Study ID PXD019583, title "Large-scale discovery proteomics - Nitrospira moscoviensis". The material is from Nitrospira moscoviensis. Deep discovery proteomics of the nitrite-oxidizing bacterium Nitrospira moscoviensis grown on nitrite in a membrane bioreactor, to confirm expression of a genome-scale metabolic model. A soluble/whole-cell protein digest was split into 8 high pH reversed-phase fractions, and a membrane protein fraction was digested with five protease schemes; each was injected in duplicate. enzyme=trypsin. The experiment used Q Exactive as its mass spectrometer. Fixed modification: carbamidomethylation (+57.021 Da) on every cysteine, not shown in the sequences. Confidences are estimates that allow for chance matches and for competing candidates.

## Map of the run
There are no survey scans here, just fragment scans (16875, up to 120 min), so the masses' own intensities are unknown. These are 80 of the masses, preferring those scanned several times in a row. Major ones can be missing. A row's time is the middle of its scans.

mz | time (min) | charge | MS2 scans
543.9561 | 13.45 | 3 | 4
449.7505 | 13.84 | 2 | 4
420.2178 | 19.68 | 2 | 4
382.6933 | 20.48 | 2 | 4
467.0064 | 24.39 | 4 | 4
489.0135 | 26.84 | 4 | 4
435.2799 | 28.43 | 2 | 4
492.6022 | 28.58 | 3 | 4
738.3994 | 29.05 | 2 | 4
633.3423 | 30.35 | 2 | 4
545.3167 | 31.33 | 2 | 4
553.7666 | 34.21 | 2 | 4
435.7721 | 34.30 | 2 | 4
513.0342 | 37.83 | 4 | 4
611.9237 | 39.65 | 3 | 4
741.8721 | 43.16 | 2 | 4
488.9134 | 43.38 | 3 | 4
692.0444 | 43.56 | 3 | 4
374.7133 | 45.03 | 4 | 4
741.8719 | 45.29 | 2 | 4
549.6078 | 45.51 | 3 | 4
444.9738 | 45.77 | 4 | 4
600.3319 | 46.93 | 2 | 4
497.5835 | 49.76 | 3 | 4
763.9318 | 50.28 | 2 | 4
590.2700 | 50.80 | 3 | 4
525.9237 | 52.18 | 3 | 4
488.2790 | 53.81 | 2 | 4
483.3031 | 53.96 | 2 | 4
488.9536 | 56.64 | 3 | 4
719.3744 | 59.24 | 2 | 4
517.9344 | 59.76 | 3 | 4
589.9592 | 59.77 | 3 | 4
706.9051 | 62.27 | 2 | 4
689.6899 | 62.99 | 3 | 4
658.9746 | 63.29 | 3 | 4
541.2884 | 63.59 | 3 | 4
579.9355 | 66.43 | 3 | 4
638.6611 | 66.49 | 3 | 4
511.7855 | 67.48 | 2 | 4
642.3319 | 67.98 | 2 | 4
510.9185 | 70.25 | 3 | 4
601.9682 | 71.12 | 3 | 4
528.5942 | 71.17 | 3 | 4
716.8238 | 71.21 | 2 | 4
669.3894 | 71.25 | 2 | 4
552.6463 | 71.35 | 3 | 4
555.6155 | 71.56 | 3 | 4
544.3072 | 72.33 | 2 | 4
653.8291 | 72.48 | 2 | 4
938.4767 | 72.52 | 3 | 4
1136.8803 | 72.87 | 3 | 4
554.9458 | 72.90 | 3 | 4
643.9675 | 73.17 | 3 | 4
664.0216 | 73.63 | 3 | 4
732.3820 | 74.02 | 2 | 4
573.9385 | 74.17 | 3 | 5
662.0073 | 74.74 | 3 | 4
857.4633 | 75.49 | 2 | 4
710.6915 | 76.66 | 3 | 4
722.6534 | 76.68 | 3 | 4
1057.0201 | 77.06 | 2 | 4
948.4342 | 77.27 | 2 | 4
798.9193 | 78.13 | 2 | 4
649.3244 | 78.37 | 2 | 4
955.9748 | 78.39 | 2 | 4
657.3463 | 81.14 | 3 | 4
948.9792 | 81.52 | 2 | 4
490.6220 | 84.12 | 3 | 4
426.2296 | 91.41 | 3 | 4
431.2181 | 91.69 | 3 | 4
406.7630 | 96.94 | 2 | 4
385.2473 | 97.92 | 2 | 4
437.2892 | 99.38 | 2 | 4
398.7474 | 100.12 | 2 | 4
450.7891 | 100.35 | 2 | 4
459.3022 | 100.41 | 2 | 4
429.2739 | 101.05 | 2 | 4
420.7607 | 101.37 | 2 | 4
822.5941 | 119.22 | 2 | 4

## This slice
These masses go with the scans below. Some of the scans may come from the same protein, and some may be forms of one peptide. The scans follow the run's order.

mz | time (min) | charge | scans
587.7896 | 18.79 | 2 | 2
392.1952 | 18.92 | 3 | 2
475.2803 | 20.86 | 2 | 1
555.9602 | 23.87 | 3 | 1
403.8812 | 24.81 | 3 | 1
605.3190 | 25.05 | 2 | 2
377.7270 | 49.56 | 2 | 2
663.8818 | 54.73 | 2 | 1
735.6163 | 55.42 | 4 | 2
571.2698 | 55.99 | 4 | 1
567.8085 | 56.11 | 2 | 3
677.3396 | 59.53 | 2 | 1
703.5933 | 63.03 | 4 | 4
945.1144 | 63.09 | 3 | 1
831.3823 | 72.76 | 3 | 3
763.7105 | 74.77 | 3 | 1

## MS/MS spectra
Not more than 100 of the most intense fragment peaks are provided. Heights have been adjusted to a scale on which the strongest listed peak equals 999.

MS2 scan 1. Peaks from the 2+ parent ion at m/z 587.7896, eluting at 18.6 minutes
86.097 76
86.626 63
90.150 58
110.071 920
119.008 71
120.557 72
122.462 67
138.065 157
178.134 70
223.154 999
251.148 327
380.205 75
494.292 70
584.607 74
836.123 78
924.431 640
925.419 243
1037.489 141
Peptide matches: {"HIFVCTNQR": "60%"}
Ions assigned: immonium L/I (86.097) | immonium H (110.071) | a2 (223.154) | b2 (251.148) | b3-H2O (380.205) | y7 (924.431)

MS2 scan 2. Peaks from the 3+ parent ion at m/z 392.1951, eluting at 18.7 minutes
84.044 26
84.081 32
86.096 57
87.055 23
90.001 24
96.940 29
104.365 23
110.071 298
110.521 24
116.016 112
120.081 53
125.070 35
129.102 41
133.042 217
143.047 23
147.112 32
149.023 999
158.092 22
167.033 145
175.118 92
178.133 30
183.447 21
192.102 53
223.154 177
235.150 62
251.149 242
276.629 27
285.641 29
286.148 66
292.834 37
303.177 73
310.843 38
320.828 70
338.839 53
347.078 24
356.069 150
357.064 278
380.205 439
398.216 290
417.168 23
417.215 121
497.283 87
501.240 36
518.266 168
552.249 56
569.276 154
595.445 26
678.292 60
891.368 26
Peptide matches: {"HIFVCTNQR": "99%"}
Ions assigned: immonium Q-NH3 (84.044) | immonium L/I (86.096) | immonium N (87.055) | immonium H (110.071) | immonium F (120.081) | immonium C(cam) (133.042) | y1-NH3 (158.092) | y1 (175.118) | a2 (223.154) | b2 (251.149) | y2-NH3 (286.148) | y2 (303.177) | b3-H2O (380.205) | b3 (398.216) | y3 (417.215) | b4 (497.283) | y4-NH3 (501.240) | y4 (518.266) | y5 (678.292)

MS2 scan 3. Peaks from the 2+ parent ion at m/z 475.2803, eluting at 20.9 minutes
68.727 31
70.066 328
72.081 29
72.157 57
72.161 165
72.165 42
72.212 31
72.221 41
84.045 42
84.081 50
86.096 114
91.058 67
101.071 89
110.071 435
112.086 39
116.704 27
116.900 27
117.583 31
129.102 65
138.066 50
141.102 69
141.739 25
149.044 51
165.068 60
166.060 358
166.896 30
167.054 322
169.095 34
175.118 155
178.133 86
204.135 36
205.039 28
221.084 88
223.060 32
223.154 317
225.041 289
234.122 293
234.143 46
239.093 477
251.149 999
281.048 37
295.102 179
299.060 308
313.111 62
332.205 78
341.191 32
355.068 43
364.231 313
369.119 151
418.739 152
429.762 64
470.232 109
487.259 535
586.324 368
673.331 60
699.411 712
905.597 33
Peptide matches: {"LHLVPSQR": "99%"}
Ions assigned: immonium P (70.066) | immonium V (72.081) | immonium Q-NH3 (84.045) | immonium L/I (86.096) | immonium Q (101.071) | immonium H (110.071) | immonium R-NH3 (112.086) | y1 (175.118) | a2 (223.154) | b2 (251.149) | b3 (364.231) | y7^2 (418.739) | y4-NH3 (470.232) | y4 (487.259) | y5 (586.324) | y6 (699.411)

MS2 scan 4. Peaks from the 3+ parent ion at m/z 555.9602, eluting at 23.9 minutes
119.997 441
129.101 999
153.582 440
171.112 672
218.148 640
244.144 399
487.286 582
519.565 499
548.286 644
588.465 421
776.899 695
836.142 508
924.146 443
Peptide matches: {"LGSEALHAHFKQEAK": "90%"}
Ions assigned: y1-H2O (129.101) | b2 (171.112) | y2 (218.148) | y9^2 (548.286) | y14^2 (776.899)

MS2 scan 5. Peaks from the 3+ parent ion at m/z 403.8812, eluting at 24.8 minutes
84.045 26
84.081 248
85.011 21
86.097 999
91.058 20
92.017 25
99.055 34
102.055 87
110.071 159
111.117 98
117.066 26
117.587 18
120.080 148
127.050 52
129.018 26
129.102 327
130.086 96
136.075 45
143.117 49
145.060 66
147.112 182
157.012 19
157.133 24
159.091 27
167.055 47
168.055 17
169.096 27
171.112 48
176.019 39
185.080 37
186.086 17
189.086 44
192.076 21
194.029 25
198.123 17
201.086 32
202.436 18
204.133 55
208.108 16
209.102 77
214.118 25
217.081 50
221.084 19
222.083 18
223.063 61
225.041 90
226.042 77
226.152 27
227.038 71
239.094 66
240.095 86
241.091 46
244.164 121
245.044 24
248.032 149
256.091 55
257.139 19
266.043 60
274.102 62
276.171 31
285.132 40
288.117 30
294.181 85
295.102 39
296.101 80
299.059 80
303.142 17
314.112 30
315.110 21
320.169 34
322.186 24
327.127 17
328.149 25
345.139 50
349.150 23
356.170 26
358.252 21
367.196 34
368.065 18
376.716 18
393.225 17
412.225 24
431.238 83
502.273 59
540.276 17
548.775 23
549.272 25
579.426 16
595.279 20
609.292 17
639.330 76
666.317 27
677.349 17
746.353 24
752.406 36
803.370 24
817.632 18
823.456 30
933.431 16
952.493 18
Relative to scan 4, the neutral mass is about 456.24 Da lighter. Recurring here: scan 4's b2. Shifted by that mass, divided by the ion's charge: that scan's y9^2 to 320.169 (y5^2 here), y14^2 to 548.775 (y10^2 here).
Peptide matches: {"LGSEALHAHFK": "99%"}
Ions assigned: immonium E-H2O (84.045) | immonium K-NH3 (84.081) | immonium L/I (86.097) | immonium E (102.055) | immonium H (110.071) | immonium F (120.080) | y1-H2O (129.102) | y1-NH3 (130.086) | a2 (143.117) | y1 (147.112) | b2 (171.112) | internal-GSE-H2O (256.091) | internal-GSE (274.102) | y2-H2O (276.171) | internal-SEA (288.117) | y2 (294.181) | y5^2 (320.169) | internal-ALH (322.186) | internal-GSEA (345.139) | internal-AHF (356.170) | y6^2 (376.716) | y7^2 (412.225) | y3 (431.238) | y4 (502.273) | y10^2 (548.775) | y10^2+i (549.272) | y5 (639.330) | y6 (752.406) | y7 (823.456) | y8 (952.493)

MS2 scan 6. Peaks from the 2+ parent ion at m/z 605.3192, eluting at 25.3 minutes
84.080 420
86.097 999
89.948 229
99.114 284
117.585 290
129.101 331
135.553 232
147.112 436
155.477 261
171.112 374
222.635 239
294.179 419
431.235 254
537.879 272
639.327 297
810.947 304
Same neutral mass as scan 5, at another charge and at about the same time. The peaks in common include that scan's b2, y1, y2, y3 and y5.
Peptide matches: {"LGSEALHAHFK": "99%"}
Ions assigned: immonium K-NH3 (84.080) | immonium L/I (86.097) | y1-H2O (129.101) | y1 (147.112) | b2 (171.112) | y2 (294.179) | y3 (431.235) | y5 (639.327)

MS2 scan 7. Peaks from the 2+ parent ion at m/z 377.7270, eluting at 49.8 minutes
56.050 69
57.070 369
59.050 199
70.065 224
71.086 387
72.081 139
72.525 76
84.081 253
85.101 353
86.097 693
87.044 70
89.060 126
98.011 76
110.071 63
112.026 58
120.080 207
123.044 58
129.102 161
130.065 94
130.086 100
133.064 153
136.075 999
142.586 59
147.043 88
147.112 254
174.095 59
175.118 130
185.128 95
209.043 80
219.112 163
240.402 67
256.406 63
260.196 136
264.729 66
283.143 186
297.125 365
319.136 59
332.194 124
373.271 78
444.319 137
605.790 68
Peptide matches: unknown

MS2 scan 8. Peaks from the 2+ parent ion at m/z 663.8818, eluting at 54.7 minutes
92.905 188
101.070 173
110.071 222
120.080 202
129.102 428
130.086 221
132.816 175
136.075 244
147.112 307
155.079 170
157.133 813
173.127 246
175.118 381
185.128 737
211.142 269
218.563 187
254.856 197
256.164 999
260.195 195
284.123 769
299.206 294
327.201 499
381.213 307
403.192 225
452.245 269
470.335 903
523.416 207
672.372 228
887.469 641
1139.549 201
Peptide matches: {"AIAAISQSDPLIK": "99%"}
Ions assigned: immonium Q (101.070) | y1-H2O (129.102) | y1-NH3 (130.086) | y1 (147.112) | a2 (157.133) | b2 (185.128) | internal-PL (211.142) | b3 (256.164) | y2 (260.195) | a4 (299.206) | b4 (327.201) | y4 (470.335) | y8 (887.469)

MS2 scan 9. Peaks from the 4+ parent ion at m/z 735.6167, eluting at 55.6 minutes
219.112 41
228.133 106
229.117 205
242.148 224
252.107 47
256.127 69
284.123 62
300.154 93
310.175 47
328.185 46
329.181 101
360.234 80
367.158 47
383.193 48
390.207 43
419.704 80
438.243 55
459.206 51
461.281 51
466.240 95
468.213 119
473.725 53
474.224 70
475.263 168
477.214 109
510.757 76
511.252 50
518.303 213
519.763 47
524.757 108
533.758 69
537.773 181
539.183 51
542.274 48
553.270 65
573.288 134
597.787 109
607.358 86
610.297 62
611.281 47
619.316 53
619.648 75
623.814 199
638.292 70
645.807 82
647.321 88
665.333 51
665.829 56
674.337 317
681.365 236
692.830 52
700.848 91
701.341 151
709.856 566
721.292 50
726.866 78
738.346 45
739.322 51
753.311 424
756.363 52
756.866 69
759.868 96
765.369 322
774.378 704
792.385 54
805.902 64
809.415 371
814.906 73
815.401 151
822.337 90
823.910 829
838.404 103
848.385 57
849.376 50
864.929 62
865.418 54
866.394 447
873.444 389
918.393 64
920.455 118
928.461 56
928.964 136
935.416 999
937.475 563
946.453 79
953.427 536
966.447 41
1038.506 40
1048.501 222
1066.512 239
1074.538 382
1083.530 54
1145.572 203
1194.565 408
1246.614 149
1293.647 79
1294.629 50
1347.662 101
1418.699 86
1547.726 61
Peptide matches: {"TLNHGDDISLQVVEATTAHQQYGTGRK": "99%"}
Ions assigned: internal-LN (228.133) | internal-DI (229.117) | internal-LQ (242.148) | internal-NH (252.107) | internal-VEA (300.154) | internal-VVE-H2O (310.175) | internal-VVE (328.185) | b3 (329.181) | y3 (360.234) | a4 (438.243) | y4 (461.281) | b4 (466.240) | b9-H2O^2 (468.213) | b9^2 (477.214) | y5 (518.303) | b10-H2O^2 (524.757) | b10^2 (533.758) | y9^2 (537.773) | y10^2 (573.288) | b11^2 (597.787) | y11^2 (623.814) | b6 (638.292) | b12^2 (647.321) | y12-H2O^2 (665.333) | y12-NH3^2 (665.829) | y12^2 (674.337) | y6 (681.365) | y13-H2O^2 (700.848) | y13-NH3^2 (701.341) | y13^2 (709.856) | b7 (753.311) | y14-H2O^2 (765.369) | y14^2 (774.378) | y7-NH3 (792.385) | y7 (809.415) | y15-H2O^2 (814.906) | y15-NH3^2 (815.401) | y15^2 (823.910) | b16-H2O^2 (838.404) | b8-H2O (848.385) | b8-NH3 (849.376) | y16-NH3^2 (864.929) | b8 (866.394) | y16^2 (873.444) | y8-NH3 (920.455) | y17-H2O^2 (928.461) | y17-NH3^2 (928.964) | b9-H2O (935.416) | y8 (937.475) | b9 (953.427) | b10-H2O (1048.501) | b10 (1066.512) | y9 (1074.538) | y10 (1145.572) | b11 (1194.565) | y11 (1246.614) | b12 (1293.647) | y12 (1347.662) | y13 (1418.699)

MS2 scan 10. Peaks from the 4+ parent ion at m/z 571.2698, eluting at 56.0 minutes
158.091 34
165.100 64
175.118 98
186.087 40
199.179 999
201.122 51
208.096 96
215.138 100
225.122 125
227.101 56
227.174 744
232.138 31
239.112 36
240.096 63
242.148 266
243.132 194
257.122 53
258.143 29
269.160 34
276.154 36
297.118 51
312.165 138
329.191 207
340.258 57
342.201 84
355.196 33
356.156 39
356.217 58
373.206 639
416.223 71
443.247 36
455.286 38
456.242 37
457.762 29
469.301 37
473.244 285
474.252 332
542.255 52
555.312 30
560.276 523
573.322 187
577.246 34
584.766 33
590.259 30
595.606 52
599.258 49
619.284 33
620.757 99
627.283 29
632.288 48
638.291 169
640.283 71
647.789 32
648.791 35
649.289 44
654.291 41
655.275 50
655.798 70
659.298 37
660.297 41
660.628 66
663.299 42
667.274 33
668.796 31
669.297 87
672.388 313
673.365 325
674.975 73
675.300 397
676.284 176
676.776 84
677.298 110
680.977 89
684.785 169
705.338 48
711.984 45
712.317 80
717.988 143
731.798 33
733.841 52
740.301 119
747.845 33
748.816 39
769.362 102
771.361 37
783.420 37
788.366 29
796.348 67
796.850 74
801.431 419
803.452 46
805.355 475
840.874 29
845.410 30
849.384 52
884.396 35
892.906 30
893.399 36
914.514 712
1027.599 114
Peptide matches: {"LQQGASGSSLGVGTGVGDISGSPGR, carrying a calcium ion in place of two protons (+37.947 Da) at an undetermined site": "90%"}
Ions assigned: y1-NH3 (158.091) | y3^2 (165.100) | y1 (175.118) | b2-NH3 (225.122) | y2 (232.138) | b2 (242.148) | internal-QGA (257.122) | internal-SLG (258.143) | y3-NH3 (312.165) | y3 (329.191) | y4 (416.223) | y5 (473.244) | y6 (560.276) | y13-H2O^2 (590.259) | y13^2 (599.258) | y14-NH3^2 (640.283) | y14^2 (648.791) | y14^2+i (649.289) | y15-NH3^2 (668.796) | y7 (673.365) | y15^2 (677.298) | b8-NH3 (712.317) | y16^2 (733.841) | y19-NH3^2 (840.874) | y19^2 (849.384) | y20-NH3^2 (884.396) | y20^2 (892.906)

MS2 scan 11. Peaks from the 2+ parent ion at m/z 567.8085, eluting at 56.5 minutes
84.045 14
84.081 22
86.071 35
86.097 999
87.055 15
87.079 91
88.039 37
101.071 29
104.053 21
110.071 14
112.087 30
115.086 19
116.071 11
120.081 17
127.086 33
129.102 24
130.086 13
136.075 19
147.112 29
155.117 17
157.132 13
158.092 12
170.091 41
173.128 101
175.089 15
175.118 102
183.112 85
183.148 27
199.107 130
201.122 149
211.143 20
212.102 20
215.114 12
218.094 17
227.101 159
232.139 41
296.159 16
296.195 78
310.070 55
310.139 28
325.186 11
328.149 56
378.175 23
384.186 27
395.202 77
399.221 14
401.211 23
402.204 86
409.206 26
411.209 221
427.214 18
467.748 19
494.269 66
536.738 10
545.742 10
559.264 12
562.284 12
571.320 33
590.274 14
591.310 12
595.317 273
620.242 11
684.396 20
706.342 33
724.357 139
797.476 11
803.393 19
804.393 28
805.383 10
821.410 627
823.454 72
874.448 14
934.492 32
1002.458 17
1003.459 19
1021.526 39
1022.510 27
Peptide matches: {"LSLPETVYGR": "99%"}
Ions assigned: immonium E-H2O (84.045) | immonium L/I (86.097) | immonium R-NH3 (112.087) | immonium Y (136.075) | y1-NH3 (158.092) | a2 (173.128) | y1 (175.118) | b2-H2O (183.112) | internal-LP-CO (183.148) | internal-PE-CO (199.107) | b2 (201.122) | internal-LP (211.143) | y2-NH3 (215.114) | internal-PE (227.101) | y2 (232.139) | b3-H2O (296.195) | internal-PET-H2O (310.139) | internal-PET (328.149) | y3-NH3 (378.175) | y3 (395.202) | y7-H2O^2 (402.204) | y7^2 (411.209) | internal-SLPE (427.214) | y8^2 (467.748) | y4 (494.269) | internal-PETVY (590.274) | y5 (595.317) | y6-H2O (706.342) | y6 (724.357) | y7-H2O (803.393) | y7 (821.410) | y8 (934.492) | y9 (1021.526)

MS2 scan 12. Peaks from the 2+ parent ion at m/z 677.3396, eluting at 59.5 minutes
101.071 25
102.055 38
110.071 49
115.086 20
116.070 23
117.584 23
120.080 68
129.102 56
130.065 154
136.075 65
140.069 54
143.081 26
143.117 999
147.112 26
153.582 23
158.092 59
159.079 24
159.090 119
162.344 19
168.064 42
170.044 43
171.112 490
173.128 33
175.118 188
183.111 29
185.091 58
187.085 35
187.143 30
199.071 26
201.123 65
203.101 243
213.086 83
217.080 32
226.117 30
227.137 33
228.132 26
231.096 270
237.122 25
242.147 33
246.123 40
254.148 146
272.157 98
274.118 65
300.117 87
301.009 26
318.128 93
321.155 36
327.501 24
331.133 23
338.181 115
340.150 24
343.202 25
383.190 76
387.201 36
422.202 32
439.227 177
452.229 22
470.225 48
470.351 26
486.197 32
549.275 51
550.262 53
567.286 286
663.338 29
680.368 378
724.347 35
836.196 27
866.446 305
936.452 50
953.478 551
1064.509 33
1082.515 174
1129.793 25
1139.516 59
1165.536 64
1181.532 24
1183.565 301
Peptide matches: {"AVTESWLQTYR": "99%"}
Ions assigned: immonium Q (101.071) | immonium E (102.055) | immonium Y (136.075) | a2 (143.117) | y1-NH3 (158.092) | immonium W (159.090) | b2 (171.112) | internal-VT-CO (173.128) | y1 (175.118) | internal-VT-H2O (183.111) | internal-ES-H2O (199.071) | internal-VT (201.123) | internal-TE-CO (203.101) | internal-TE-H2O (213.086) | internal-ES (217.080) | internal-TE (231.096) | internal-LQ (242.147) | internal-SW-CO (246.123) | b3-H2O (254.148) | b3 (272.157) | internal-SW (274.118) | internal-TES-H2O (300.117) | internal-TES (318.128) | y2-NH3 (321.155) | y2 (338.181) | b4-H2O (383.190) | internal-SWL (387.201) | y3-NH3 (422.202) | y3 (439.227) | b5-H2O (470.225) | y4-H2O (549.275) | y4-NH3 (550.262) | y4 (567.286) | y5-NH3 (663.338) | y5 (680.368) | y6 (866.446) | y7-NH3 (936.452) | y7 (953.478) | y8-H2O (1064.509) | y8 (1082.515) | y9 (1183.565)

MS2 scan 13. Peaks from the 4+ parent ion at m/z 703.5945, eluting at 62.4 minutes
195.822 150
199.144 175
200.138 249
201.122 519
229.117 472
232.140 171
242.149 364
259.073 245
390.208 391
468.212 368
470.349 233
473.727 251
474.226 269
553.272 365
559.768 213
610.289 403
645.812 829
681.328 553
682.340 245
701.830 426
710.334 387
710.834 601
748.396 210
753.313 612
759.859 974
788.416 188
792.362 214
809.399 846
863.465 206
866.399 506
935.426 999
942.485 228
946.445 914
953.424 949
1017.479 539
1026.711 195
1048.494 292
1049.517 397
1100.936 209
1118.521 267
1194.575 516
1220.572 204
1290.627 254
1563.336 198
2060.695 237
Compared with scan 9, the neutral mass is about 128.09 Da lighter. Recurring here: that scan's b7, b8, b9 and b11. Moved by the same mass: that scan's y3 to 232.140 (y2 here), y5 to 390.208 (y4 here), y6 to 553.272 (y5 here), y7 to 681.328 (y6 here), y8 to 809.399 (y7 here).
Peptide matches: {"TLNHGDDISLQVVEATTAHQQYGTGR": "99%"}
Ions assigned: internal-VV (199.144) | internal-IS (201.122) | internal-DI (229.117) | y2 (232.140) | internal-LQ (242.149) | y4 (390.208) | b9-H2O^2 (468.212) | y8^2 (473.727) | y8^2+i (474.226) | y5 (553.272) | y10^2 (559.768) | y11^2 (610.289) | y12^2 (645.812) | y6 (681.328) | y13^2 (710.334) | y13^2+i (710.834) | b7 (753.313) | y14^2 (759.859) | y7-NH3 (792.362) | y7 (809.399) | b8 (866.399) | b9-H2O (935.426) | y8 (946.445) | b9 (953.424) | y9 (1017.479) | b10-H2O (1048.494) | y10 (1118.521) | b11 (1194.575) | y12 (1290.627)

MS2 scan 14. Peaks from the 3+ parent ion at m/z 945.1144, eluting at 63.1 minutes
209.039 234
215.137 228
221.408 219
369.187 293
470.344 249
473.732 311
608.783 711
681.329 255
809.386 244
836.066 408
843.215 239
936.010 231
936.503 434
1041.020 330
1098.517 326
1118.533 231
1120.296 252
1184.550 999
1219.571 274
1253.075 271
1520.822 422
Peptide matches: {"TLNHGDDISLQVVEATTAHQQYGTGR and a sodium ion in place of a proton (+21.982 Da), position not fixed by the fragments": "40%"}
Ions assigned: b2 (215.137) | y8^2 (473.732) | y6 (681.329) | y7 (809.386) | y19^2 (1041.020) | y20^2 (1098.517) | y10 (1118.533) | y22^2 (1184.550) | y11 (1219.571) | y23^2 (1253.075)

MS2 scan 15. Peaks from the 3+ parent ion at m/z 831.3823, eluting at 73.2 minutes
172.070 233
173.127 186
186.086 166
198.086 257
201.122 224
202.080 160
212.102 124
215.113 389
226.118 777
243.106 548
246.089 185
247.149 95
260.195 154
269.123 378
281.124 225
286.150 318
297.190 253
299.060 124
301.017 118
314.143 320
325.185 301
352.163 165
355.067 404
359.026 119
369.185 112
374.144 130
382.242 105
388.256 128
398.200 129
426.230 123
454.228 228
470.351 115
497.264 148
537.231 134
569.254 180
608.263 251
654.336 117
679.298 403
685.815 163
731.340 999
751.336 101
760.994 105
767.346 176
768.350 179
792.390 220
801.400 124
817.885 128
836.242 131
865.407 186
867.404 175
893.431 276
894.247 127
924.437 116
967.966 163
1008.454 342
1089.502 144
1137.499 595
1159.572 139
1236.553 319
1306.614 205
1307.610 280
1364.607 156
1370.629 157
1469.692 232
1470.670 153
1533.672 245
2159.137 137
Peptide matches: {"AGGGAMNSLTVYFDDKTNM[+15.9949]DQLK": "90%"}
Ions assigned: b3 (186.086) | a4 (215.113) | b4 (243.106) | y2 (260.195) | a5 (286.150) | b5 (314.143) | y3 (388.256) | y8^2 (497.264) | y11^2 (685.815) | y12^2 (767.346) | y7 (865.407) | y14^2 (867.404) | y11 (1370.629) | y12-CH4SO (1469.692) | y12 (1533.672)

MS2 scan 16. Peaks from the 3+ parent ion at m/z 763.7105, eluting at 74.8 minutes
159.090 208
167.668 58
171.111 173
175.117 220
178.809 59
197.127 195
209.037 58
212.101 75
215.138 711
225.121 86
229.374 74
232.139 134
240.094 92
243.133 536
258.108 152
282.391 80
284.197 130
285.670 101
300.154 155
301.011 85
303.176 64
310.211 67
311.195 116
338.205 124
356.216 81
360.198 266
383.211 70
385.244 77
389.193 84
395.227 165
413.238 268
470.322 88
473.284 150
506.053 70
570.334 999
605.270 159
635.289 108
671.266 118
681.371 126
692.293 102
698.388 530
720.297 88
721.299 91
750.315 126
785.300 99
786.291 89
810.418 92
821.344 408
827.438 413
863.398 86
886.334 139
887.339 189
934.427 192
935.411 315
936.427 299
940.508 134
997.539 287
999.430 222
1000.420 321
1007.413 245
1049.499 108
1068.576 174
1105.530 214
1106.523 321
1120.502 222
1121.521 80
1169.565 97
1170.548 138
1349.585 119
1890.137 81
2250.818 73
Peptide matches: {"ADAPAHEEWLTAGLEQPLGAGR": "99%"}
Ions assigned: immonium W (159.090) | internal-GL (171.111) | y1 (175.117) | internal-LT-H2O (197.127) | internal-LT (215.138) | internal-LE-H2O (225.121) | y2 (232.139) | b3-H2O (240.094) | internal-LE (243.133) | b3 (258.108) | y6^2 (285.670) | internal-GLE (300.154) | y3 (303.176) | y4 (360.198) | y5 (473.284) | y6 (570.334) | y7-NH3 (681.371) | b7 (692.293) | y7 (698.388) | internal-PAHEEW (750.315) | y8-NH3 (810.418) | b8 (821.344) | y8 (827.438) | y9 (940.508) | y10 (997.539) | b9 (1007.413) | b21-NH3^2 (1049.499) | y11 (1068.576) | b10 (1120.502)

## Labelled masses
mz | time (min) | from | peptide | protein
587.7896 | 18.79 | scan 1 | HIFVCTNQR (uncertain) | Ferredoxin, 2Fe-2S (A0A0K2G9D9), if the peptide is right
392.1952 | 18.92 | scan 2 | HIFVCTNQR | Ferredoxin, 2Fe-2S (A0A0K2G9D9)
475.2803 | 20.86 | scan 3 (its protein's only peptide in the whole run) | LHLVPSQR | Transcriptional regulator, AbrB family (A0A0K2GIC0) (rests on one peptide)
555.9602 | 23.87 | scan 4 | LGSEALHAHFKQEAK | Ferredoxin, 2Fe-2S (A0A0K2G9D9)
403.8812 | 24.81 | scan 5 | LGSEALHAHFK | Ferredoxin, 2Fe-2S (A0A0K2G9D9)
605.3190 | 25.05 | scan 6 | LGSEALHAHFK | Ferredoxin, 2Fe-2S (A0A0K2G9D9)
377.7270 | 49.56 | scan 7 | unknown | -
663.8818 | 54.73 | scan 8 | AIAAISQSDPLIK | Uncharacterized protein (A0A0K2GCW5)
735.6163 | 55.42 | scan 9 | TLNHGDDISLQVVEATTAHQQYGTGRK | Uncharacterized protein (A0A0K2GB67)
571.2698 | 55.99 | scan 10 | LQQGASGSSLGVGTGVGDISGSPGR, carrying a calcium ion in place of two protons (+37.947 Da) at an undetermined site | Uncharacterized protein (A0A0K2GB67)
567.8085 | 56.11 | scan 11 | LSLPETVYGR | Uncharacterized protein (A0A0K2GB67)
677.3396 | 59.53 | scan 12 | AVTESWLQTYR | Uncharacterized protein (A0A0K2GCW5)
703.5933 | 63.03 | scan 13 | TLNHGDDISLQVVEATTAHQQYGTGR | Uncharacterized protein (A0A0K2GB67)
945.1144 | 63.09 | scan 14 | TLNHGDDISLQVVEATTAHQQYGTGR and a sodium ion in place of a proton (+21.982 Da), position not fixed by the fragments (only a guess) | Uncharacterized protein (A0A0K2GB67), if the peptide is right
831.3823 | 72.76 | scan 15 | AGGGAMNSLTVYFDDKTNM[+15.9949]DQLK | Uncharacterized protein (A0A0K2GB67)
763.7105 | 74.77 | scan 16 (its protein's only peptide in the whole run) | ADAPAHEEWLTAGLEQPLGAGR | Rhodanese domain-containing protein (A0A0K2GA36) (rests on one peptide)

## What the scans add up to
- Scans 2, 4, 5 and 6: 3 peptides of Ferredoxin, 2Fe-2S (NITMOv2_1137, A0A0K2G9D9). These scans cover residues 7-15 and 27-41 of its 116 residues. Scan 1 may belong here too.
- Scans 8 and 12: 2 peptides of Uncharacterized protein (NITMOv2_2378, A0A0K2GCW5). These scans cover residues 12-24 and 43-53 of its 108 residues.
- Scans 9, 10, 11, 13 and 15: 5 peptides of Uncharacterized protein (NITMOv2_1768, A0A0K2GB67). These scans cover residues 26-50, 63-72 and 97-146 of its 248 residues. Scan 14 may belong here too.